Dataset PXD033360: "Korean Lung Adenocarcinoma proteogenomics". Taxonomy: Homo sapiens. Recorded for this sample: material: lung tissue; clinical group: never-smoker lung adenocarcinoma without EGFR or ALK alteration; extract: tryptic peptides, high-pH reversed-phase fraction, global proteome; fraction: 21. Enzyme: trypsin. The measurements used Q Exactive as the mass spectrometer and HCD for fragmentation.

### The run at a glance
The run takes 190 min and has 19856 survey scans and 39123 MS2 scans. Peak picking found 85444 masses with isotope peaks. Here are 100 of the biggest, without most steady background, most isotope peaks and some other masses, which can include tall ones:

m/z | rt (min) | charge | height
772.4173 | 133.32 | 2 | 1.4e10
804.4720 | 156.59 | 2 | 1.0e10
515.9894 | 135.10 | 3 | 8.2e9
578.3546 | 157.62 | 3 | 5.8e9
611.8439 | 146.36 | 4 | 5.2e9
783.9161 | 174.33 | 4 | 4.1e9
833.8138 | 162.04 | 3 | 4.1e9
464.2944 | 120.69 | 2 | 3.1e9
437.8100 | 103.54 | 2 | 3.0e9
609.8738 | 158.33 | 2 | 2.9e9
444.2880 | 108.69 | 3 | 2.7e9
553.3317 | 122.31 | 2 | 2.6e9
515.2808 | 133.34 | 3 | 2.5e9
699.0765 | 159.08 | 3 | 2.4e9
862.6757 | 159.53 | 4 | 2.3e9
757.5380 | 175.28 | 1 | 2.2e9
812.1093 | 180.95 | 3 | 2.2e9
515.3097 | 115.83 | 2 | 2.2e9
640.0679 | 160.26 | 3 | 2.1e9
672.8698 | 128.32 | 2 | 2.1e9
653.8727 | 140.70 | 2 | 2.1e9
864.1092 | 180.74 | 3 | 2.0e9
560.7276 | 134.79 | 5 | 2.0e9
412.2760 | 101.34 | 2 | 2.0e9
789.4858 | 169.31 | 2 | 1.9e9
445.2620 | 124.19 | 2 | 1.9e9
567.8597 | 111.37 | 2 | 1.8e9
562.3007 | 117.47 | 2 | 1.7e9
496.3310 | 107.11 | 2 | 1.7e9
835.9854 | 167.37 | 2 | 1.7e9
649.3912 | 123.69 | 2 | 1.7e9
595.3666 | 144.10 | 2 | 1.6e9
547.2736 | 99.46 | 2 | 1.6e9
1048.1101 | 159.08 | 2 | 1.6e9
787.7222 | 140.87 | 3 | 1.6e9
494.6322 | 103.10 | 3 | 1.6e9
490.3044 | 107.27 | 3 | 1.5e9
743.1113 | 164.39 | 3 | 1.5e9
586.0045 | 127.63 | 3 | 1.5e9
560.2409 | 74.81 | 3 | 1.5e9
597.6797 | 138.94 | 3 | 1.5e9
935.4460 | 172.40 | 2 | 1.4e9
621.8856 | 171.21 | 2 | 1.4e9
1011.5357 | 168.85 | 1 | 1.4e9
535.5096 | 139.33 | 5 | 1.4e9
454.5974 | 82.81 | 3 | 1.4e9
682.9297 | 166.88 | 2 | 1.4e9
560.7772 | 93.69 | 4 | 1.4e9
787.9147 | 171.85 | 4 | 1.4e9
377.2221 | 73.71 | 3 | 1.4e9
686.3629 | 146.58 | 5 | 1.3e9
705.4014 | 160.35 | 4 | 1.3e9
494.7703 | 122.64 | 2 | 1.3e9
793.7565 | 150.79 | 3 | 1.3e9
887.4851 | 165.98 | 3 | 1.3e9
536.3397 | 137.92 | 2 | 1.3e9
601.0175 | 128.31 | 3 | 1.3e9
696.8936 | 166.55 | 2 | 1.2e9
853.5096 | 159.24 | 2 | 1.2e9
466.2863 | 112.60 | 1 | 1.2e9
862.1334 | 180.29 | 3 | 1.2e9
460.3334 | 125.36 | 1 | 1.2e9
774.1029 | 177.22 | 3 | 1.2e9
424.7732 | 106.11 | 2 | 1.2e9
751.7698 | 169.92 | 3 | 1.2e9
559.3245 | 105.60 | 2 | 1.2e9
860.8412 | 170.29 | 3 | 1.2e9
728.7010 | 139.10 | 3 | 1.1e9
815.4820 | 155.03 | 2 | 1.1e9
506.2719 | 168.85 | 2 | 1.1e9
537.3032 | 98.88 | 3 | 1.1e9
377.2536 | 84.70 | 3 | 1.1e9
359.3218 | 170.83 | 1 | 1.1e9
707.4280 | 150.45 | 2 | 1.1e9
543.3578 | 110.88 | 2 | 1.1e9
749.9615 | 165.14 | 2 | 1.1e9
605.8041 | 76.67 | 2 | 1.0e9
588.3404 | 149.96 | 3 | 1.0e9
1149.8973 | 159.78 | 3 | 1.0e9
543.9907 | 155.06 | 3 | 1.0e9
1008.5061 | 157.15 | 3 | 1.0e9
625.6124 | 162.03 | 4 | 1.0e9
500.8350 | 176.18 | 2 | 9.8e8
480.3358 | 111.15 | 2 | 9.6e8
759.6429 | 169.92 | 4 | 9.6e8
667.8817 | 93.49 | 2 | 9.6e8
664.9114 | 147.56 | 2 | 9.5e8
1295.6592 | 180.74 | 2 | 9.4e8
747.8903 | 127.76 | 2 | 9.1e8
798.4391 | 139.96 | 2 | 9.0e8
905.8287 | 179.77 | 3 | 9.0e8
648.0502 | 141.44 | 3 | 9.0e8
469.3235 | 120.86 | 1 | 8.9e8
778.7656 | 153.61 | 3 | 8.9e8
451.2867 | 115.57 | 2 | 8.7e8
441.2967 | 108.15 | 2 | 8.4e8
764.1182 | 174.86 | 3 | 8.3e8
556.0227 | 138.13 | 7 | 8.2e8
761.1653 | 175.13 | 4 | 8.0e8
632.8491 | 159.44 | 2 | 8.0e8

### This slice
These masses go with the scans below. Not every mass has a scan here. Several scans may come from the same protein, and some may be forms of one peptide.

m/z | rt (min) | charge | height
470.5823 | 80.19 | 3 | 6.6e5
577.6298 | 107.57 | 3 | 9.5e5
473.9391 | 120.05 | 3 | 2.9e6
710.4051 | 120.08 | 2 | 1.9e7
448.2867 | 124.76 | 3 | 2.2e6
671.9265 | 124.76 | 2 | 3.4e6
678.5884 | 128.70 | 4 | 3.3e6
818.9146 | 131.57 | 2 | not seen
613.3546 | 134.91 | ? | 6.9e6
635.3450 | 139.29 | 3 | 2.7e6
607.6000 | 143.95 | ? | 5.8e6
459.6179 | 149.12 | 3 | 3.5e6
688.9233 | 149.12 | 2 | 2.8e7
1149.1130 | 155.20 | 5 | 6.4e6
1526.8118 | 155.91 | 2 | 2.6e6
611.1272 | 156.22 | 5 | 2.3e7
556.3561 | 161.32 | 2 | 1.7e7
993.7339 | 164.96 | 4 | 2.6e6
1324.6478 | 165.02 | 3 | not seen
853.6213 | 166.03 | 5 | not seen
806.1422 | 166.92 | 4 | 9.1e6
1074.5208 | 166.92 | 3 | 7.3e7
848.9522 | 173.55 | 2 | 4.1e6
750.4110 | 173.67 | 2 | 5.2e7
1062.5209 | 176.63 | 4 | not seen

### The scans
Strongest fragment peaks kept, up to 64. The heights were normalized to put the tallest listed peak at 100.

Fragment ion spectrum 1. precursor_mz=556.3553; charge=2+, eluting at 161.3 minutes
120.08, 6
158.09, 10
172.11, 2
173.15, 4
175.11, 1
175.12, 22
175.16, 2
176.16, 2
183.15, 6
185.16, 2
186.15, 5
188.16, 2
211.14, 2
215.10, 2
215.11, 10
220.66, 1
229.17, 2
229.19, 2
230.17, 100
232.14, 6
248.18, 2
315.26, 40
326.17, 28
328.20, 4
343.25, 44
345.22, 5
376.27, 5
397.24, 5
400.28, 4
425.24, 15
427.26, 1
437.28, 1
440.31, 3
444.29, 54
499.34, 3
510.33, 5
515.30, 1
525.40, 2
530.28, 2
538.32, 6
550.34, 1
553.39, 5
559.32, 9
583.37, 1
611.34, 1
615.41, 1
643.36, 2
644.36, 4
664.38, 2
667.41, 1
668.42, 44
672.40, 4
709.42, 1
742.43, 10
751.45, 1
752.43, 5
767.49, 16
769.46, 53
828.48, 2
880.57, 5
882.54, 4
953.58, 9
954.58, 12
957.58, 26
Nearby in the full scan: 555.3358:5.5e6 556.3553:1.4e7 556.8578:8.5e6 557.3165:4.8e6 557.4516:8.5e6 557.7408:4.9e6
Marked peaks: 175.12 y1 +R; 232.14 y2 +G; 345.22 y3 +L; 444.29 y4 +V; 559.32 y5 +D; 672.40 y6 +L; 769.46 y7 +P; 343.25 b1 +[+229.1629]-L; 440.31 b2 +P; 553.39 b3 +L; 668.42 b4 +D; 767.49 b5 +V; 880.57 b6 +L; 158.09 y1-NH3; 215.11 y2-NH3; 328.20 y3-NH3; 427.26 y4-NH3; 751.45 y7-H2O; 752.43 y7-NH3; 315.26 a1; 525.40 a3; 183.15 int PL-CO; 211.14 int PL; 215.10 int DV; 326.17 int PLD; 425.24 int PLDV; 538.32 int PLDVL; 230.17 tag ion
Shortlist:
#1 [+229.1629]-LPLDVLGR (firm)
From: Epidermal growth factor receptor substrate 15-like 1 (EPS15L1, Q9UBC2)

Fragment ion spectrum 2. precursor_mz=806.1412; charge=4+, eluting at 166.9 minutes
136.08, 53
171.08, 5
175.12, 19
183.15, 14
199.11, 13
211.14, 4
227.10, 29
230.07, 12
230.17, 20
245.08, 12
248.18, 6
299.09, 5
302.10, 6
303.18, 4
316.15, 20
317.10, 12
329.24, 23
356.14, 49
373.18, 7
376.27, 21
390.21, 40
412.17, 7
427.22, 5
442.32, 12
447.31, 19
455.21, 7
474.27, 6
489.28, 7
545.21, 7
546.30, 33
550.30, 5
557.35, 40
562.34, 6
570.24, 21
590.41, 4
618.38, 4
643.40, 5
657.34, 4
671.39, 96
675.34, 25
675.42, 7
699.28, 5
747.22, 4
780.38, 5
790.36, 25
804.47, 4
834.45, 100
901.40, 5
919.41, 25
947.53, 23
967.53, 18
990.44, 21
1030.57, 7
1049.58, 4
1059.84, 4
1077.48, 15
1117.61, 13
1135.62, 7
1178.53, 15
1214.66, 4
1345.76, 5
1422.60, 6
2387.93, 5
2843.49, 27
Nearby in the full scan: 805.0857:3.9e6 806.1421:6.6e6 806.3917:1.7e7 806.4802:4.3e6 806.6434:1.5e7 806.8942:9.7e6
Marked peaks: 175.12 y1 +R; 303.18 y2 +Q; 390.21 y3 +S; 489.28 y4 +V; 546.30 y5 +G; 675.34 y6 +E; 790.36 y7 +D; 919.41 y8 +E; 990.44 y9 +A; 1077.48 y10 +S; 1178.53 y11 +T; 1422.60 y13 +DE; 329.24 b1 +[+229.1629]-V; 442.32 b2 +L; 557.35 b3 +D; 671.39 b4 +N; 834.45 b5 +Y; 947.53 b6 +L; 1135.62 b8 +TS; 1345.76 b10 +PL; 373.18 y3-NH3; 657.34 y6-H2O; 901.40 y8-H2O; 1030.57 b7-H2O; 1117.61 b8-H2O; 1214.66 b9-H2O; 643.40 a4; 183.15 int PL-CO; 199.11 int PE-CO; 211.14 int PL; 227.10 int PE; 245.08 int DE; 302.10 int DEG; 356.14 int PEE; 455.21 int PEEV; 570.24 int PEEVD; 699.28 int PEEVDE; 136.08 imm Y; 230.17 tag ion
Shortlist:
#1 [+229.1629]-VLDNYLTSPLPEEVDETSAEDEGVSQR (firm)
From: Chloride intracellular channel protein 1 (CLIC1, O00299)

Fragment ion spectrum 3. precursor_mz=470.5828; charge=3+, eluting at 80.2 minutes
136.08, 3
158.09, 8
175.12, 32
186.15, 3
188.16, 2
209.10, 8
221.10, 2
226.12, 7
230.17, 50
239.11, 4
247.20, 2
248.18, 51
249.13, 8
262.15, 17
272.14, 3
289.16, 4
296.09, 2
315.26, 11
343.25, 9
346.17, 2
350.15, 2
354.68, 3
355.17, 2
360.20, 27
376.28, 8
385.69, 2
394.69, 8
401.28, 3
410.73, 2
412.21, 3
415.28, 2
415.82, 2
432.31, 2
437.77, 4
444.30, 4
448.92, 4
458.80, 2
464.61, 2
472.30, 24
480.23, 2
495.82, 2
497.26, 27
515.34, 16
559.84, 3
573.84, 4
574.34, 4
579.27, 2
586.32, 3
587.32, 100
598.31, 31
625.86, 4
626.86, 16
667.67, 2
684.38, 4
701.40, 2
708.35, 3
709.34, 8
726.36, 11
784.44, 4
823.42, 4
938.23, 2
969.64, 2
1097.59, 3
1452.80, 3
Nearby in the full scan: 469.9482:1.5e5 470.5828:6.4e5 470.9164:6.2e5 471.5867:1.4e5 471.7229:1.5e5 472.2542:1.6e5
Marked peaks: 175.12 y1 +R; 289.16 y2 +N; 360.20 y3 +A; 497.26 y4 +H; 249.13 y4²⁺; 598.31 y5 +T; 726.36 y6 +Q; 823.42 y7 +P; 412.21 y7²⁺; 343.25 b1 +[+229.1629]-L; 472.30 b2 +E; 587.32 b3 +D; 684.38 b4 +P; 158.09 y1-NH3; 272.14 y2-NH3; 480.23 y4-NH3; 708.35 y6-H2O; 709.34 y6-NH3; 354.68 y6-H2O²⁺; 355.17 y6-NH3²⁺; 315.26 a1; 444.30 a2; 209.10 int HA; 221.10 int TH-H2O; 226.12 int PQ; 239.11 int TH; 230.17 tag ion
Shortlist:
#1 [+229.1629]-LEDPQTHANR (firm)
From: Heat shock protein HSP 90-alpha (HSP90AA1, P07900)

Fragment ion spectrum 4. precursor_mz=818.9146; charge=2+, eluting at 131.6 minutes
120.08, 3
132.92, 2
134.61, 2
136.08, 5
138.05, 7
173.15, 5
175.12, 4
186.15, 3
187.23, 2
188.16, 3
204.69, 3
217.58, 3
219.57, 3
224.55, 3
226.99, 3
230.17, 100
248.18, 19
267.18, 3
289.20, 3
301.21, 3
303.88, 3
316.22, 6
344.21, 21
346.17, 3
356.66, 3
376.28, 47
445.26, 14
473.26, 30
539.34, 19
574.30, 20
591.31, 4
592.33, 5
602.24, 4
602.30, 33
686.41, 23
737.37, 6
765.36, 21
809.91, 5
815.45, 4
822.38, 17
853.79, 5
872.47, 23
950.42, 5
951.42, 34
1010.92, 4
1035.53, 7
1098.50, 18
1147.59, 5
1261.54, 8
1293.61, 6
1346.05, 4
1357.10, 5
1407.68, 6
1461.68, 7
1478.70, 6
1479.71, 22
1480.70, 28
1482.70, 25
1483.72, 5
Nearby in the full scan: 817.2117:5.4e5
Marked peaks: 376.28 y1 +K[+229.1629]; 539.34 y2 +Y; 686.41 y3 +F; 815.45 y4 +E; 872.47 y5 +G; 1035.53 y6 +Y; 1293.61 y8 +EE; 344.21 b1 +[+229.1629]-N; 473.26 b2 +E; 602.30 b3 +E; 765.36 b4 +Y; 822.38 b5 +G; 951.42 b6 +E; 1098.50 b7 +F; 1261.54 b8 +Y; 316.22 a1; 445.26 a2; 574.30 a3; 737.37 a4; 809.91 prec-H2O²⁺; 120.08 imm F; 136.08 imm Y; 230.17 tag ion
Shortlist:
#1 [+229.1629]-NEEYGEFYK[+229.1629] (firm)
From: Heat shock protein HSP 90-alpha (HSP90AA1, P07900)

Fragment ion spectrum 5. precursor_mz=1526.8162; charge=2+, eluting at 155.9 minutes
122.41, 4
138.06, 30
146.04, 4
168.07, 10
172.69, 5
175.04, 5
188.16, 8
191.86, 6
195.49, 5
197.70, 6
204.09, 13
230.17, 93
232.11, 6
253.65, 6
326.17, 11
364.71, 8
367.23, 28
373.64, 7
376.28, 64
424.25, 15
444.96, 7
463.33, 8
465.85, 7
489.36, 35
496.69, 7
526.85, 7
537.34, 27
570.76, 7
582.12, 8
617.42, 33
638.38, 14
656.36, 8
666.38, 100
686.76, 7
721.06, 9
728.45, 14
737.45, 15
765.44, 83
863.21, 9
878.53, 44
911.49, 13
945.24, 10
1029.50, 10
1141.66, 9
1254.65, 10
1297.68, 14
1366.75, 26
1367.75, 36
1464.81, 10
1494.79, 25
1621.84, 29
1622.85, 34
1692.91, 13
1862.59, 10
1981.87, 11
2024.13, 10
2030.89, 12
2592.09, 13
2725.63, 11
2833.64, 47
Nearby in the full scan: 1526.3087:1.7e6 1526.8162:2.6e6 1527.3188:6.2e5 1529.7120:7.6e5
Marked peaks: 376.28 y1 +K[+229.1629]; 489.36 y2 +L; 617.42 y3 +Q; 1621.84 y11; 367.23 b1 +[+229.1629]-H; 424.25 b2 +G; 537.34 b3 +L; 666.38 b4 +E; 765.44 b5 +V; 878.53 b6 +I; 728.45 y4-NH3; 1366.75 b10-CH4SO; 638.38 a4; 737.45 a5; 326.17 int PID; 230.17 tag ion; 1367.75 b10-CH4SO isotope; 1622.85 y11 isotope
Shortlist:
#1 [+229.1629]-HGLEVIYM[+15.9949]IEPIDEYC[+57.0215]VQQLK[+229.1629] isolated at M+1 (good)
From: Heat shock protein HSP 90-alpha (HSP90AA1, P07900)

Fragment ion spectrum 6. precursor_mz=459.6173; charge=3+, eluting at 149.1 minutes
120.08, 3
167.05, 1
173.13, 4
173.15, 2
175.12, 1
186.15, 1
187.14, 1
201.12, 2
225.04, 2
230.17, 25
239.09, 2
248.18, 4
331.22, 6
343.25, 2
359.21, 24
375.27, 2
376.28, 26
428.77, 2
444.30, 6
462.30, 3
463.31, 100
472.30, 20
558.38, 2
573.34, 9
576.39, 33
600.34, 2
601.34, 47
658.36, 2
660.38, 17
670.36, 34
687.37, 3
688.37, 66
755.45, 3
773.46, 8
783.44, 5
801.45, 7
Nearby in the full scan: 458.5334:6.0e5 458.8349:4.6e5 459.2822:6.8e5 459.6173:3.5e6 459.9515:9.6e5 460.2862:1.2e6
Marked peaks: 376.28 y1 +K[+229.1629]; 463.31 y2 +S; 576.39 y3 +I; 359.21 b1 +[+229.1629]-E; 472.30 b2 +L; 601.34 b3 +E; 688.37 b4 +S; 801.45 b5 +I; 558.38 y3-H2O; 670.36 b4-H2O; 783.44 b5-H2O; 331.22 a1; 444.30 a2; 573.34 a3; 660.38 a4; 773.46 a5; 173.13 int SI-CO; 201.12 int SI; 230.17 tag ion
Shortlist:
#1 [+229.1629]-ELESIISK[+229.1629] (firm)
From: ADP-ribosyl cyclase/cyclic ADP-ribose hydrolase 1 (CD38, P28907)

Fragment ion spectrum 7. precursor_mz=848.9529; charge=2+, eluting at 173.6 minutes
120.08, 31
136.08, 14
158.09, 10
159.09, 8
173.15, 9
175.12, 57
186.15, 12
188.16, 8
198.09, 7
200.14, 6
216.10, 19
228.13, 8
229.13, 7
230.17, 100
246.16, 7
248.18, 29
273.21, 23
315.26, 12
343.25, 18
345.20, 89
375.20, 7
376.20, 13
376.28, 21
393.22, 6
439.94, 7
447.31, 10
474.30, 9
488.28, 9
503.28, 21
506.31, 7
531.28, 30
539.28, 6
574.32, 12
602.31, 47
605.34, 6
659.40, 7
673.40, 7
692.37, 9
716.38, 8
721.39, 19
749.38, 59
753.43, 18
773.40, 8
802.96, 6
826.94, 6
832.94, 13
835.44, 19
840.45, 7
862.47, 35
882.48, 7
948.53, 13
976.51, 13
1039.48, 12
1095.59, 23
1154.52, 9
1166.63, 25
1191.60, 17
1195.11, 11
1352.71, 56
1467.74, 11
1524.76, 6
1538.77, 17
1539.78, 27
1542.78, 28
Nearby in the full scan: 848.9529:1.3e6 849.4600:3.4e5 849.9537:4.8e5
Marked peaks: 175.12 y1 +R; 246.16 y2 +A; 393.22 y3 +F; 506.31 y4 +I; 835.44 y7 +NTN; 948.53 y8 +I; 1095.59 y9 +F; 1166.63 y10 +A; 1352.71 y11 +W; 345.20 b1 +[+229.1629]-D; 531.28 b2 +W; 602.31 b3 +A; 749.38 b4 +F; 862.47 b5 +I; 976.51 b6 +N; 1191.60 b8 +TN; 158.09 y1-NH3; 229.13 y2-NH3; 376.20 y3-NH3; 503.28 a2; 574.32 a3; 721.39 a4; 840.45 prec-NH3²⁺; 198.09 int NT-H2O; 200.14 int IN-CO; 216.10 int NT; 228.13 int IN; 375.20 int FIN; 120.08 imm F; 159.09 imm W; 230.17 tag ion
Shortlist:
#1 [+229.1629]-DWAFINTNIFAR (firm)
From: Ribosome biogenesis protein SLX9 homolog (SLX9, Q9NSI2)

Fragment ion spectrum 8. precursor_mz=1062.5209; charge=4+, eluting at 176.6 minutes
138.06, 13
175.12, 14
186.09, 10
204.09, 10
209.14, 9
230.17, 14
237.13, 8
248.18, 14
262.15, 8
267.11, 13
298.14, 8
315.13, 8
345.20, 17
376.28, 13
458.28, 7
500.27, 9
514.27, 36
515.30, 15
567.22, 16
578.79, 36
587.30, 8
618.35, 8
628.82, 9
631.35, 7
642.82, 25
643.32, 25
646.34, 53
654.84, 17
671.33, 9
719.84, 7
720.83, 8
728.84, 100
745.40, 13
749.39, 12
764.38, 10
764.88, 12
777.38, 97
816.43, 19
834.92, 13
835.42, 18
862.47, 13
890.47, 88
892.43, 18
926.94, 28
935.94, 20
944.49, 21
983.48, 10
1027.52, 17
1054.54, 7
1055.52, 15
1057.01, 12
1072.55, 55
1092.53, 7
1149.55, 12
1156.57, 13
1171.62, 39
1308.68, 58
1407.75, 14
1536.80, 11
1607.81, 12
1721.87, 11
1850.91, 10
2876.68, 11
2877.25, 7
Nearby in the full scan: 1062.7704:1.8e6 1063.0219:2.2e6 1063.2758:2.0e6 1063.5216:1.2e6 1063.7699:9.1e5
Marked peaks: 175.12 y1 +R; 262.15 y2 +S; 631.35 y5 +QQL; 745.40 y6 +N; 816.43 y7 +A; 944.49 y8 +Q; 1072.55 y9 +Q; 1171.62 y10 +V; 1308.68 y11 +H; 654.84 y11²⁺; 1407.75 y12 +V; 1536.80 y13 +E; 1607.81 y14 +A; 1721.87 y15 +N; 1850.91 y16 +E; 345.20 b1 +[+229.1629]-D; 458.28 b2 +L; 515.30 b3 +G; 646.34 b4 +M; 777.38 b5 +M; 890.47 b6 +I; 1027.52 b7 +H; 514.27 b7²⁺; 1156.57 b8 +E; 578.79 b8²⁺; 642.82 b9²⁺ +Q; 671.33 b10²⁺ +G; 728.84 b11²⁺ +D; 834.92 b13²⁺ +VI; 892.43 b14²⁺ +D; 935.94 b15²⁺ +S; 1057.01 b17²⁺ +IE; 1092.53 b18²⁺ +A; 1149.55 b19²⁺ +N; 1054.54 y9-H2O; 1055.52 y9-NH3; 719.84 b11-H2O²⁺; 926.94 b15-H2O²⁺; 983.48 b16-H2O²⁺; 618.35 a4; 749.39 a5; 862.47 a6; 186.09 int QG; 209.14 int VH-CO; 237.13 int VH; 267.11 int HE; 315.13 int EQG; 230.17 tag ion; 643.32 b9²⁺ isotope; 835.42 b13²⁺ isotope
Shortlist:
#1 [+229.1629]-DLGMMIHEQGDVIDSIEANVENAEVHVQQANQQLSR (firm)
From: Syntaxin-7 (STX7, O15400)

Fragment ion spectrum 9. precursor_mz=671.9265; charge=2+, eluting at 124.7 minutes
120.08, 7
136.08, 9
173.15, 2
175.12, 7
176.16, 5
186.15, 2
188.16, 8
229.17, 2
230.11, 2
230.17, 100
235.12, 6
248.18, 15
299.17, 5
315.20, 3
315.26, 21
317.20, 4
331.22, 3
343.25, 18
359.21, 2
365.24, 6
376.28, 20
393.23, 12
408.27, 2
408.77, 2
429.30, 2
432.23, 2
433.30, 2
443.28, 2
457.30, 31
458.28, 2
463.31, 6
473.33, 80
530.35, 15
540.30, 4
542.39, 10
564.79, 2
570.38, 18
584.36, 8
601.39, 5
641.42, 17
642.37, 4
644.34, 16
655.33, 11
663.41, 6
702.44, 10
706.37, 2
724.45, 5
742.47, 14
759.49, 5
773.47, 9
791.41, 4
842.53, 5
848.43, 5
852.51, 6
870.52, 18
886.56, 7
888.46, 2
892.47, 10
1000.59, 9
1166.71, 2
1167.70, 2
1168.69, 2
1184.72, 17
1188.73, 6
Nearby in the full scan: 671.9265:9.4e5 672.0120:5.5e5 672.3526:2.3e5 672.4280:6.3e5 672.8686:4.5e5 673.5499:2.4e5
Marked peaks: 376.28 y1 +K[+229.1629]; 473.33 y2 +P; 601.39 y3 +Q; 702.44 y4 +T; 773.47 y5 +A; 886.56 y6 +L; 1000.59 y7 +N; 343.25 b1 +[+229.1629]-I; 457.30 b2 +N; 570.38 b3 +L; 641.42 b4 +A; 742.47 b5 +T; 870.52 b6 +Q; 584.36 y3-NH3; 724.45 b5-H2O; 852.51 b6-H2O; 315.26 a1; 429.30 a2; 542.39 a3; 842.53 a6; 663.41 prec-NH3²⁺; 230.11 int TQ; 299.17 int NLA; 230.17 tag ion
Shortlist:
#1 [+229.1629]-INLATQPK[+229.1629] (firm)
From: Integrin beta-4 (ITGB4, P16144)

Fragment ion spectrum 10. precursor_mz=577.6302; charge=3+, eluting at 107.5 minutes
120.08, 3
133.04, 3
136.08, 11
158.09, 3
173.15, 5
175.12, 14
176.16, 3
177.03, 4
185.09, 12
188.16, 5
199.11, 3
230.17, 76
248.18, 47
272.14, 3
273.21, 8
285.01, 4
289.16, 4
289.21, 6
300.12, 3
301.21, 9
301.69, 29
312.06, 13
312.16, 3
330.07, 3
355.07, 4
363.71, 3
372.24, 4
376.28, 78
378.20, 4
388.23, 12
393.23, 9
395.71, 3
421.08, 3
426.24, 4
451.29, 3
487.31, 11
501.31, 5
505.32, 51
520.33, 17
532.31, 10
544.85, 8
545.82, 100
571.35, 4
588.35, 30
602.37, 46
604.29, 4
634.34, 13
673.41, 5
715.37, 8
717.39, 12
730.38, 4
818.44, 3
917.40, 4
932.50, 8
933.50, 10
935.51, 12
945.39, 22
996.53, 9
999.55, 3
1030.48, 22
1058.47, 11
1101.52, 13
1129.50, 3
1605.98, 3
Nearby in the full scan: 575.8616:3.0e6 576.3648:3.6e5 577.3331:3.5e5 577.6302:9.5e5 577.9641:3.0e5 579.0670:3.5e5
Marked peaks: 376.28 y1 +K[+229.1629]; 505.32 y2 +E; 602.37 y3 +P; 301.69 y3²⁺; 673.41 y4 +A; 730.38 y11²⁺; 185.09 b2 +[+42.0106]-AA; 945.39 b9; 1058.47 b10 +L; 1129.50 b11 +A; 487.31 y2-H2O; 1030.48 a10; 1101.52 a11; 230.17 tag ion
Shortlist:
#1 [+42.0106]-AASDTERDGLAPEK[+229.1629] (firm)
From: Arginine/serine-rich coiled-coil protein 2 (RSRC2, Q7L4I2)

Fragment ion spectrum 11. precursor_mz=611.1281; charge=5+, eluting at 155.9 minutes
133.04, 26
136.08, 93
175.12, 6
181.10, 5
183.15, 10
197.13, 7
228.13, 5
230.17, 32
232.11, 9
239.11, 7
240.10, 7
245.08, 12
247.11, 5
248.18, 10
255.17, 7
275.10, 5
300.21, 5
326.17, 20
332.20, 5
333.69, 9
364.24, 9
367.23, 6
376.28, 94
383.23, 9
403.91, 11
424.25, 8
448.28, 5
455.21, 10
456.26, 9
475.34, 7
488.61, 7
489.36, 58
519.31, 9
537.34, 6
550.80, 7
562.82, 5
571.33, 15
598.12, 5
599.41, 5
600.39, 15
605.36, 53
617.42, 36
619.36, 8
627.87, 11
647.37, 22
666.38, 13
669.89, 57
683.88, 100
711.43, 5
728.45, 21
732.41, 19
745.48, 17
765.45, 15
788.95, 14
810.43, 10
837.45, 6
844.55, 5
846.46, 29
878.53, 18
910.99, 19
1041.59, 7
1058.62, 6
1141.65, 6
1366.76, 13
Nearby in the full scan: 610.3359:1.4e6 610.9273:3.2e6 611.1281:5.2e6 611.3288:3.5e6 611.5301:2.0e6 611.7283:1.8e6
Marked peaks: 376.28 y1 +K[+229.1629]; 489.36 y2 +L; 617.42 y3 +Q; 745.48 y4 +Q; 844.55 y5 +V; 367.23 b1 +[+229.1629]-H; 424.25 b2 +G; 537.34 b3 +L; 666.38 b4 +E; 333.69 b4²⁺; 765.45 b5 +V; 383.23 b5²⁺; 878.53 b6 +I; 1041.59 b7 +Y; 599.41 y3-H2O; 600.39 y3-NH3; 728.45 y4-NH3; 1366.76 b10-CH4SO; 326.17 int PID; 455.21 int EPID; 133.04 imm C(cam); 136.08 imm Y; 230.17 tag ion
Shortlist:
#1 [+229.1629]-HGLEVIYM[+15.9949]IEPIDEYC[+57.0215]VQQLK[+229.1629] (good)
From: Heat shock protein HSP 90-alpha (HSP90AA1, P07900)

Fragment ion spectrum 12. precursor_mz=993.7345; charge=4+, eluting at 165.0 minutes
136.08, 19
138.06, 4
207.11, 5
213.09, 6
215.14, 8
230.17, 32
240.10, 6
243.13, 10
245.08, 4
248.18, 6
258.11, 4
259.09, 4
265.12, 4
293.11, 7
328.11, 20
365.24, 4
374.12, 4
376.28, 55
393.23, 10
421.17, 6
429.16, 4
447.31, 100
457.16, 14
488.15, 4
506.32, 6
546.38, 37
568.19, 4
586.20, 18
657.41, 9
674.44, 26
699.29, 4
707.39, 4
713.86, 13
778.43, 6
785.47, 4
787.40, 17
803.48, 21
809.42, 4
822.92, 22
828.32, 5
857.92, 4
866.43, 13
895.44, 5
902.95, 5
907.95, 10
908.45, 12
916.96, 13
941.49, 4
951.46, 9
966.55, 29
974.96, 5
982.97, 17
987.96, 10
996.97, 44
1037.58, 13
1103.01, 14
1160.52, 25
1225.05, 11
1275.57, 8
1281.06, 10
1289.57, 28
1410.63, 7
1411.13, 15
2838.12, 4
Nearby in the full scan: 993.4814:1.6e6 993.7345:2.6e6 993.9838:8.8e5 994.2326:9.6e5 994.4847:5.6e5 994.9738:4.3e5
Marked peaks: 376.28 y1 +K[+229.1629]; 447.31 y2 +A; 546.38 y3 +V; 674.44 y4 +Q; 803.48 y5 +E; 966.55 y6 +Y; 1037.58 y7 +A; 393.23 b1 +[+229.1629]-Y; 506.32 b2 +L; 707.39 b4 +SN; 778.43 b5 +A; 941.49 b6 +Y; 713.86 b10²⁺; 787.40 b11²⁺ +F; 822.92 b12²⁺ +A; 866.43 b13²⁺ +S; 916.96 b14²⁺ +T; 996.97 b15²⁺ +C[+57.0215]; 1103.01 b17²⁺ +PD; 1160.52 b18²⁺ +D; 1225.05 b19²⁺ +E; 1289.57 b20²⁺ +E; 1410.63 b22²⁺ +IE; 657.41 y4-NH3; 785.47 y5-H2O; 857.92 b13-NH3²⁺; 907.95 b14-H2O²⁺; 987.96 b15-H2O²⁺; 1281.06 b20-NH3²⁺; 365.24 a1; 213.09 int PD; 215.14 int EI-CO; 240.10 int EQ-H2O; 243.13 int EI; 245.08 int DE; 258.11 int EQ; 259.09 int EE; 265.12 int YE-CO; 293.11 int YE; 328.11 int PDD; 374.12 int DEE; 421.17 int YEQ; 457.16 int PDDE; 488.15 int C[+57.0215]PDD; 586.20 int PDDEE; 699.29 int PDDEEI; 136.08 imm Y; 230.17 tag ion; 908.45 b14-H2O²⁺ isotope; 1411.13 b22²⁺ isotope
Shortlist:
#1 [+229.1629]-YLSNAYAREEFASTC[+57.0215]PDDEEIELAYEQVAK[+229.1629] isolated at M+2 (firm)
From: Chloride intracellular channel protein 1 (CLIC1, O00299)

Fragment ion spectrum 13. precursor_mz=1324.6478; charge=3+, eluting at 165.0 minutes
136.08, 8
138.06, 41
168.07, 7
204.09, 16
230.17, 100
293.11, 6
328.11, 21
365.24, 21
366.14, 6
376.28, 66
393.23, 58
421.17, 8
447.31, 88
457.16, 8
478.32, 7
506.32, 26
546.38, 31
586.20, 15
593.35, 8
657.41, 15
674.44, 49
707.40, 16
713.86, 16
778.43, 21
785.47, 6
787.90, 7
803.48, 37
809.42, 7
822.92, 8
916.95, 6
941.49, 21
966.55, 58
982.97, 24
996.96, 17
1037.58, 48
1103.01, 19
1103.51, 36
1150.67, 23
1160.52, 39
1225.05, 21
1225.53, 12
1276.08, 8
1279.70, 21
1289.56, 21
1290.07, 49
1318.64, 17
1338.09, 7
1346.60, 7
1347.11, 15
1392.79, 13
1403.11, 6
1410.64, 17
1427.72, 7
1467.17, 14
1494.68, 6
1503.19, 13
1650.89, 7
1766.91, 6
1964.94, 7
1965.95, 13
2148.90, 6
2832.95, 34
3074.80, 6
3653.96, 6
Marked peaks: 376.28 y1 +K[+229.1629]; 447.31 y2 +A; 546.38 y3 +V; 674.44 y4 +Q; 803.48 y5 +E; 966.55 y6 +Y; 1037.58 y7 +A; 1150.67 y8 +L; 1279.70 y9 +E; 1392.79 y10 +I; 1650.89 y12 +EE; 393.23 b1 +[+229.1629]-Y; 506.32 b2 +L; 593.35 b3 +S; 707.40 b4 +N; 778.43 b5 +A; 941.49 b6 +Y; 713.86 b10²⁺; 822.92 b12²⁺ +FA; 916.95 b14²⁺ +ST; 996.96 b15²⁺ +C[+57.0215]; 1103.01 b17²⁺ +PD; 1160.52 b18²⁺ +D; 1225.05 b19²⁺ +E; 1289.56 b20²⁺ +E; 1410.64 b22²⁺ +IE; 1467.17 b23²⁺ +L; 657.41 y4-NH3; 785.47 y5-H2O; 365.24 a1; 478.32 a2; 293.11 int YE; 328.11 int PDD; 421.17 int YEQ; 457.16 int PDDE; 586.20 int PDDEE; 136.08 imm Y; 230.17 tag ion; 1103.51 b17²⁺ isotope; 1290.07 b20²⁺ isotope
Shortlist:
#1 [+229.1629]-YLSNAYAREEFASTC[+57.0215]PDDEEIELAYEQVAK[+229.1629] isolated at M+2 (firm)
From: Chloride intracellular channel protein 1 (CLIC1, O00299)

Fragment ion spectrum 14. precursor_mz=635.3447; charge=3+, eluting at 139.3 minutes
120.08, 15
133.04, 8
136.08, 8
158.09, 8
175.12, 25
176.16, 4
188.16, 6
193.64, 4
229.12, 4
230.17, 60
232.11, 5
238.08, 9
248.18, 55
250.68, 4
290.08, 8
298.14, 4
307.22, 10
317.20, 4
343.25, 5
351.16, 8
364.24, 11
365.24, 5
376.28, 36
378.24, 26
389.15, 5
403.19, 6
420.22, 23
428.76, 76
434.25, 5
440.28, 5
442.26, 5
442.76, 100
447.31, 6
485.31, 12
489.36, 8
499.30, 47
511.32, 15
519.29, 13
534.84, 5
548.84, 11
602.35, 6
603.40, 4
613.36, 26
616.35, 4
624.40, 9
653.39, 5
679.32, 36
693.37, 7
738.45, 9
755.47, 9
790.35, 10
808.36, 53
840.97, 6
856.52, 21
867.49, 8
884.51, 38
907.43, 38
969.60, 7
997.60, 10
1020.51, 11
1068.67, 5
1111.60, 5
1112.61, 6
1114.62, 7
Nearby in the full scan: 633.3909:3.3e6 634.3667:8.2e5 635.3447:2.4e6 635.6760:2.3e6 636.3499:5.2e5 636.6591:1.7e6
Marked peaks: 175.12 y1 +R; 420.22 y4 +GST; 519.29 y5 +V; 679.32 y6 +C[+57.0215]; 808.36 y7 +E; 907.43 y8 +V; 1020.51 y9 +L; 193.64 b1²⁺ +[+229.1629]-R; 755.47 b5; 378.24 b5²⁺; 884.51 b6 +E; 442.76 b6²⁺; 997.60 b7 +L; 499.30 b7²⁺; 548.84 b8²⁺ +V; 613.36 b9²⁺ +E; 693.37 b10²⁺ +C[+57.0215]; 158.09 y1-NH3; 403.19 y4-NH3; 790.35 y7-H2O; 440.28 b2-NH3; 511.32 b3-NH3; 624.40 b4-NH3; 738.45 b5-NH3; 867.49 b6-NH3; 434.25 b6-NH3²⁺; 856.52 a6; 969.60 a7; 229.12 int VE; 290.08 int EC[+57.0215]; 389.15 int VEC[+57.0215]; 133.04 imm C(cam); 230.17 tag ion
Shortlist:
#1 [+229.1629]-RAALNELVEC[+57.0215]VGSTR (firm)
From: Serine/threonine-protein phosphatase 2A 56 kDa regulatory subunit beta isoform (PPP2R5B, Q15173)

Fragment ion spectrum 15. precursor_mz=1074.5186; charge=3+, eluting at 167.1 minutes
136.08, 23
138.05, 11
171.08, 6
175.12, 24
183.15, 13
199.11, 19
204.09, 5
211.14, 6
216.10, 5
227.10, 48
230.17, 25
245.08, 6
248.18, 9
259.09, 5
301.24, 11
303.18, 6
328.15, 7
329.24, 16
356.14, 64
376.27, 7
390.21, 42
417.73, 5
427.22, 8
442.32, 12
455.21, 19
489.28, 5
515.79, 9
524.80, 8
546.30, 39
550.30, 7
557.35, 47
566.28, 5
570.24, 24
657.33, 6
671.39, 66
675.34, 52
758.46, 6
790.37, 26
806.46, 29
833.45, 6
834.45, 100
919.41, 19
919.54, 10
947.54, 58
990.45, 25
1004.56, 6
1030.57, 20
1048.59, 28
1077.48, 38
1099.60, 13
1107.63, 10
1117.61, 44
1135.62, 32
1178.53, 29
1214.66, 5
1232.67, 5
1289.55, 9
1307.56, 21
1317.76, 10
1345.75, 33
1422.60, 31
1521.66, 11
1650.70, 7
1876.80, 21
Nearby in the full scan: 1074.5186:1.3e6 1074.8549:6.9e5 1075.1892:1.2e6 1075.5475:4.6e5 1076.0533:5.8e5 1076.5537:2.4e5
Same neutral mass as scan 2, at another charge and at about the same time. Shared peaks include scan 2's y5, y6, y7, y8, y9, y10, y11 and y13.
Marked peaks: 175.12 y1 +R; 303.18 y2 +Q; 390.21 y3 +S; 489.28 y4 +V; 546.30 y5 +G; 675.34 y6 +E; 790.37 y7 +D; 919.41 y8 +E; 990.45 y9 +A; 1077.48 y10 +S; 1178.53 y11 +T; 1307.56 y12 +E; 1422.60 y13 +D; 1521.66 y14 +V; 1650.70 y15 +E; 1876.80 y17 +PE; 329.24 b1 +[+229.1629]-V; 442.32 b2 +L; 557.35 b3 +D; 671.39 b4 +N; 834.45 b5 +Y; 947.54 b6 +L; 1048.59 b7 +T; 1135.62 b8 +S; 1232.67 b9 +P; 1345.75 b10 +L; 657.33 y6-H2O; 1289.55 y12-H2O; 1030.57 b7-H2O; 1117.61 b8-H2O; 1214.66 b9-H2O; 301.24 a1; 806.46 a5; 919.54 a6; 1107.63 a8; 1317.76 a10; 183.15 int PL-CO; 199.11 int PE-CO; 211.14 int PL; 216.10 int SQ; 227.10 int PE; 245.08 int DE; 259.09 int EE; 356.14 int PEE; 455.21 int PEEV; 566.28 int PLPEE; 570.24 int PEEVD; 136.08 imm Y; 230.17 tag ion
Shortlist:
#1 [+229.1629]-VLDNYLTSPLPEEVDETSAEDEGVSQR (firm)
From: Chloride intracellular channel protein 1 (CLIC1, O00299)

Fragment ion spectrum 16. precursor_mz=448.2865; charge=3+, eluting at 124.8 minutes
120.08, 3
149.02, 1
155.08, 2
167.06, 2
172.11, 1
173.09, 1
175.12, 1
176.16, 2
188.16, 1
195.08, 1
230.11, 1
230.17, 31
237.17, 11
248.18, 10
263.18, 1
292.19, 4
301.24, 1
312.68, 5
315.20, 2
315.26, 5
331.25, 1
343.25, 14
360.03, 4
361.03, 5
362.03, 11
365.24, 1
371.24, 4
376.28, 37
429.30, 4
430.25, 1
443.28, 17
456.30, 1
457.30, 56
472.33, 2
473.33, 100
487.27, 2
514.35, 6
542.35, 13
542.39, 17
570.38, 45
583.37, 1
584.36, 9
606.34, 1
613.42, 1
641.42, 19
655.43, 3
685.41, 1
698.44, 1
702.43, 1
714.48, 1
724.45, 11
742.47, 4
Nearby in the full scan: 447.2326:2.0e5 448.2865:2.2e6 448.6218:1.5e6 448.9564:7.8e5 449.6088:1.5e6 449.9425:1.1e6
The same neutral mass as scan 9, at another charge and at about the same time. Recurring here: that scan's b1, b2, b3, b4, b5, y1, y2 and y4.
Marked peaks: 376.28 y1 +K[+229.1629]; 473.33 y2 +P; 237.17 y2²⁺; 702.43 y4 +TQ; 343.25 b1 +[+229.1629]-I; 457.30 b2 +N; 570.38 b3 +L; 641.42 b4 +A; 742.47 b5 +T; 584.36 y3-NH3; 685.41 y4-NH3; 724.45 b5-H2O; 315.26 a1; 429.30 a2; 542.39 a3; 613.42 a4; 155.08 int AT-H2O; 173.09 int AT; 230.11 int TQ; 230.17 tag ion
Shortlist:
#1 [+229.1629]-INLATQPK[+229.1629] (firm)
From: Integrin beta-4 (ITGB4, P16144)

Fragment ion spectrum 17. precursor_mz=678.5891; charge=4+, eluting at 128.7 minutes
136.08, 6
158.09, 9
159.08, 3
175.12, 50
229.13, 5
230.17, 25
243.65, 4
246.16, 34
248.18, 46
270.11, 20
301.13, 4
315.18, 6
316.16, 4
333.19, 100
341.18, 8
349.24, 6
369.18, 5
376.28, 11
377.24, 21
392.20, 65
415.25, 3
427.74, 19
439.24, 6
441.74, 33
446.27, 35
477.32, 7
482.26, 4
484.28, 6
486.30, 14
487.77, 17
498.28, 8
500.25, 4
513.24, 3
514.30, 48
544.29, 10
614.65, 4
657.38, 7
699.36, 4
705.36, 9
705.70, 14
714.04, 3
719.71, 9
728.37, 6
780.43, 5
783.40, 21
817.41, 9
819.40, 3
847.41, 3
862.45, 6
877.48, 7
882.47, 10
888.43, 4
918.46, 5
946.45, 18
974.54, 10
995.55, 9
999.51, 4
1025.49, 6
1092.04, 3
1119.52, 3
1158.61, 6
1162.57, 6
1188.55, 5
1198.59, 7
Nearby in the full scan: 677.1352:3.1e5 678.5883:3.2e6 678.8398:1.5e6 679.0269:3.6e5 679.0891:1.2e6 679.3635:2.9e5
Marked peaks: no assignments
Shortlist: unknown

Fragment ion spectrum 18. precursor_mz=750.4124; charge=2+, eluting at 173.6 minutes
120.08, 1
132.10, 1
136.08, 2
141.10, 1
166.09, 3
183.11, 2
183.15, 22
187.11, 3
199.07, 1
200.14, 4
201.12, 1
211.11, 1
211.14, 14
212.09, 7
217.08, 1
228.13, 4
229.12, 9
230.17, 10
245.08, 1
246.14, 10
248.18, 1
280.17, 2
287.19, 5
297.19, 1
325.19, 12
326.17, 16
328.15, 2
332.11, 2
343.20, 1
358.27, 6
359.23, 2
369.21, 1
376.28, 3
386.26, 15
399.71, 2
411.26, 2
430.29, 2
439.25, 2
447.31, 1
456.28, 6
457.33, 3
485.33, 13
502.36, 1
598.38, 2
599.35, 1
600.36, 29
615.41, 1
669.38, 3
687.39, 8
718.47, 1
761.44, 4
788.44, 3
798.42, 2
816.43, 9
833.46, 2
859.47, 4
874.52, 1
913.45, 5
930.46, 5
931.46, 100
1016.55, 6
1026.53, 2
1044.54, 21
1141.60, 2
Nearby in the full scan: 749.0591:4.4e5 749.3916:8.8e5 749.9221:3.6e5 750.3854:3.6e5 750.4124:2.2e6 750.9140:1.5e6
Marked peaks: 132.10 y1 +I; 246.14 y2 +N; 359.23 y3 +L; 456.28 y4 +P; 287.19 b1 +[+229.1629]-G; 386.26 b2 +V; 485.33 b3 +V; 600.36 b4 +D; 687.39 b5 +S; 816.43 b6 +E; 931.46 b7 +D; 1044.54 b8 +L; 1141.60 b9 +P; 228.13 y2-H2O; 229.12 y2-NH3; 439.25 y4-NH3; 669.38 b5-H2O; 798.42 b6-H2O; 913.45 b7-H2O; 1026.53 b8-H2O; 358.27 a2; 457.33 a3; 788.44 a6; 1016.55 a8; 183.15 int LP-CO; 199.07 int SE-H2O; 211.14 int LP; 217.08 int SE; 245.08 int ED; 325.19 int PLN; 326.17 int DLP; 332.11 int DSE; 230.17 tag ion
Shortlist:
#1 [+229.1629]-GVVDSEDLPLNI (fair)
#2 [+229.1629]-GVVDSEDIPLNL (speculative)
Leucine and isoleucine cannot be told apart here.
From: Heat shock protein HSP 90-alpha (HSP90AA1, P07900) (or a close relative)

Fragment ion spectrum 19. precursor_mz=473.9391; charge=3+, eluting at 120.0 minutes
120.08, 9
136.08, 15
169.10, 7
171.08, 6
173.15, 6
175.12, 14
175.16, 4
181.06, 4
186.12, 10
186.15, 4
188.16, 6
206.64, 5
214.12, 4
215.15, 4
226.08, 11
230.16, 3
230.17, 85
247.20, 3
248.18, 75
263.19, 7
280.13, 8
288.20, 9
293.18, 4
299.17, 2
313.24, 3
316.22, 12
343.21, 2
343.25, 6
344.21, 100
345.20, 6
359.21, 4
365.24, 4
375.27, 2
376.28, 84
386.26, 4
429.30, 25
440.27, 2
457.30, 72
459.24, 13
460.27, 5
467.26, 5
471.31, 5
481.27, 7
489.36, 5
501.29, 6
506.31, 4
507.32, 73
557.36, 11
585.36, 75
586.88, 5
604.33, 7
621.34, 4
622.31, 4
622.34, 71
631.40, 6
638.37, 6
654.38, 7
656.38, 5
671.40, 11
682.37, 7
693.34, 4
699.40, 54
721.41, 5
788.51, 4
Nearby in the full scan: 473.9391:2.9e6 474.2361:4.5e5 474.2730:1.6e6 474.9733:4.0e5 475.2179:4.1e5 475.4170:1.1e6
Marked peaks: 376.28 y1 +K[+229.1629]; 507.32 y2 +M; 622.34 y3 +D; 721.41 y4 +V; 344.21 b1 +[+229.1629]-N; 457.30 b2 +L; 585.36 b3 +Q; 699.40 b4 +N; 604.33 y3-H2O; 440.27 b2-NH3; 682.37 b4-NH3; 316.22 a1; 429.30 a2; 557.36 a3; 671.40 a4; 186.12 int NV-CO; 214.12 int NV; 230.17 tag ion
Shortlist:
#1 [+229.1629]-NLQNVDMK[+229.1629] (firm)
From: CD44 antigen (CD44, P16070)

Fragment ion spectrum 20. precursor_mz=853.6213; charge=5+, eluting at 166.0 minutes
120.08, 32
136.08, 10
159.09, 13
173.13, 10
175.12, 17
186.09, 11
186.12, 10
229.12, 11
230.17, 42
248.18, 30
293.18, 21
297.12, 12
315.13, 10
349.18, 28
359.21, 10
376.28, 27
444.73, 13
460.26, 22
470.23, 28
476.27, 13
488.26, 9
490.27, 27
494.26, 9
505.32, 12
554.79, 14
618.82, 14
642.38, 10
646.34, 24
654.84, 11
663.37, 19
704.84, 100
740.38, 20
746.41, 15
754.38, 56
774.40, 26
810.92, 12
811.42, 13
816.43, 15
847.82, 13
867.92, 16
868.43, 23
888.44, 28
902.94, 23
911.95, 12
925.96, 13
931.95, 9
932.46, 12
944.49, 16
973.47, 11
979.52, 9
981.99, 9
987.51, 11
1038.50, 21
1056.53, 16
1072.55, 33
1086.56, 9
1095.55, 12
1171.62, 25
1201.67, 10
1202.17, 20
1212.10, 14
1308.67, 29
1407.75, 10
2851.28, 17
Marked peaks: 175.12 y1 +R; 816.43 y7; 944.49 y8 +Q; 1072.55 y9 +Q; 1171.62 y10 +V; 1308.67 y11 +H; 654.84 y11²⁺; 1407.75 y12 +V; 925.96 y16²⁺; 646.34 b4; 979.52 b7-CH4SO; 230.17 tag ion
Shortlist:
#1 [+229.1629]-DLGMM[+15.9949]IHEQGDVIDSIEANVENAEVHVQQANQQLSR isolated at M+1 (good)
From: Syntaxin-7 (STX7, O15400)

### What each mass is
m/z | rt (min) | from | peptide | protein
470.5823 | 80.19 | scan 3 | [+229.1629]-LEDPQTHANR | HSP90AA1
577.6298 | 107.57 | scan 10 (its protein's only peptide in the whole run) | [+42.0106]-AASDTERDGLAPEK[+229.1629] | RSRC2 (rests on one peptide)
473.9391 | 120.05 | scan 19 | [+229.1629]-NLQNVDMK[+229.1629] | CD44
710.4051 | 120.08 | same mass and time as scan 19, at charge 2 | [+229.1629]-NLQNVDMK[+229.1629] | CD44
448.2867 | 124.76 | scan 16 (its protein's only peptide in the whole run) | [+229.1629]-INLATQPK[+229.1629] | ITGB4 (rests on one peptide)
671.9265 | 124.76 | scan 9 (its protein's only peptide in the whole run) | [+229.1629]-INLATQPK[+229.1629] | ITGB4 (rests on one peptide)
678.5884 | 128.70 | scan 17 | no label | -
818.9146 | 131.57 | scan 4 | [+229.1629]-NEEYGEFYK[+229.1629] | HSP90AA1
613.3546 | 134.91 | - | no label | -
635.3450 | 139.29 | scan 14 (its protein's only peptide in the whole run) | [+229.1629]-RAALNELVEC[+57.0215]VGSTR | PPP2R5B (rests on one peptide)
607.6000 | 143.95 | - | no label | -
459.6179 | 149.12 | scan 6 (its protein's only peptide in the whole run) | [+229.1629]-ELESIISK[+229.1629] | CD38 (rests on one peptide)
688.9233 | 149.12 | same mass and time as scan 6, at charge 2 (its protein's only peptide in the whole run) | [+229.1629]-ELESIISK[+229.1629] | CD38 (rests on one peptide)
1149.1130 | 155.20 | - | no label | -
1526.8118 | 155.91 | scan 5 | [+229.1629]-HGLEVIYM[+15.9949]IEPIDEYC[+57.0215]VQQLK[+229.1629] isolated at M+1 | HSP90AA1
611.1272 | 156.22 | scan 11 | [+229.1629]-HGLEVIYM[+15.9949]IEPIDEYC[+57.0215]VQQLK[+229.1629] | HSP90AA1
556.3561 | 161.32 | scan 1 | [+229.1629]-LPLDVLGR | EPS15L1
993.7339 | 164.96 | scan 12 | [+229.1629]-YLSNAYAREEFASTC[+57.0215]PDDEEIELAYEQVAK[+229.1629] isolated at M+2 | CLIC1
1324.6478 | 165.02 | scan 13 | [+229.1629]-YLSNAYAREEFASTC[+57.0215]PDDEEIELAYEQVAK[+229.1629] isolated at M+2 | CLIC1
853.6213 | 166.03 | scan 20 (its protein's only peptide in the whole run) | [+229.1629]-DLGMM[+15.9949]IHEQGDVIDSIEANVENAEVHVQQANQQLSR isolated at M+1 | STX7 (rests on one peptide)
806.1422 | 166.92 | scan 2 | [+229.1629]-VLDNYLTSPLPEEVDETSAEDEGVSQR | CLIC1
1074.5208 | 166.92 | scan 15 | [+229.1629]-VLDNYLTSPLPEEVDETSAEDEGVSQR | CLIC1
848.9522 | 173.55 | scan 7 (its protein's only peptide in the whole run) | [+229.1629]-DWAFINTNIFAR | SLX9 (rests on one peptide)
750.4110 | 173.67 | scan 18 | [+229.1629]-GVVDSEDLPLNI (I or L uncertain) | HSP90AA1 (or a close relative)
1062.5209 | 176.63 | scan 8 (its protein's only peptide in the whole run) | [+229.1629]-DLGMMIHEQGDVIDSIEANVENAEVHVQQANQQLSR | STX7 (rests on one peptide)

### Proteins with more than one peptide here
- Scans 2, 12, 13 and 15: 2 peptides of Chloride intracellular channel protein 1 (CLIC1, O00299). These scans cover residues 139-165 and 209-238 of its 241 residues.
- Scans 3, 4, 5, 11 and 18: 4 peptides of Heat shock protein HSP 90-alpha (HSP90AA1, P07900). These scans cover residues 306-314, 387-398, 514-534 and 678-687 of its 732 residues. 1 of the peptides could also come from a close relative.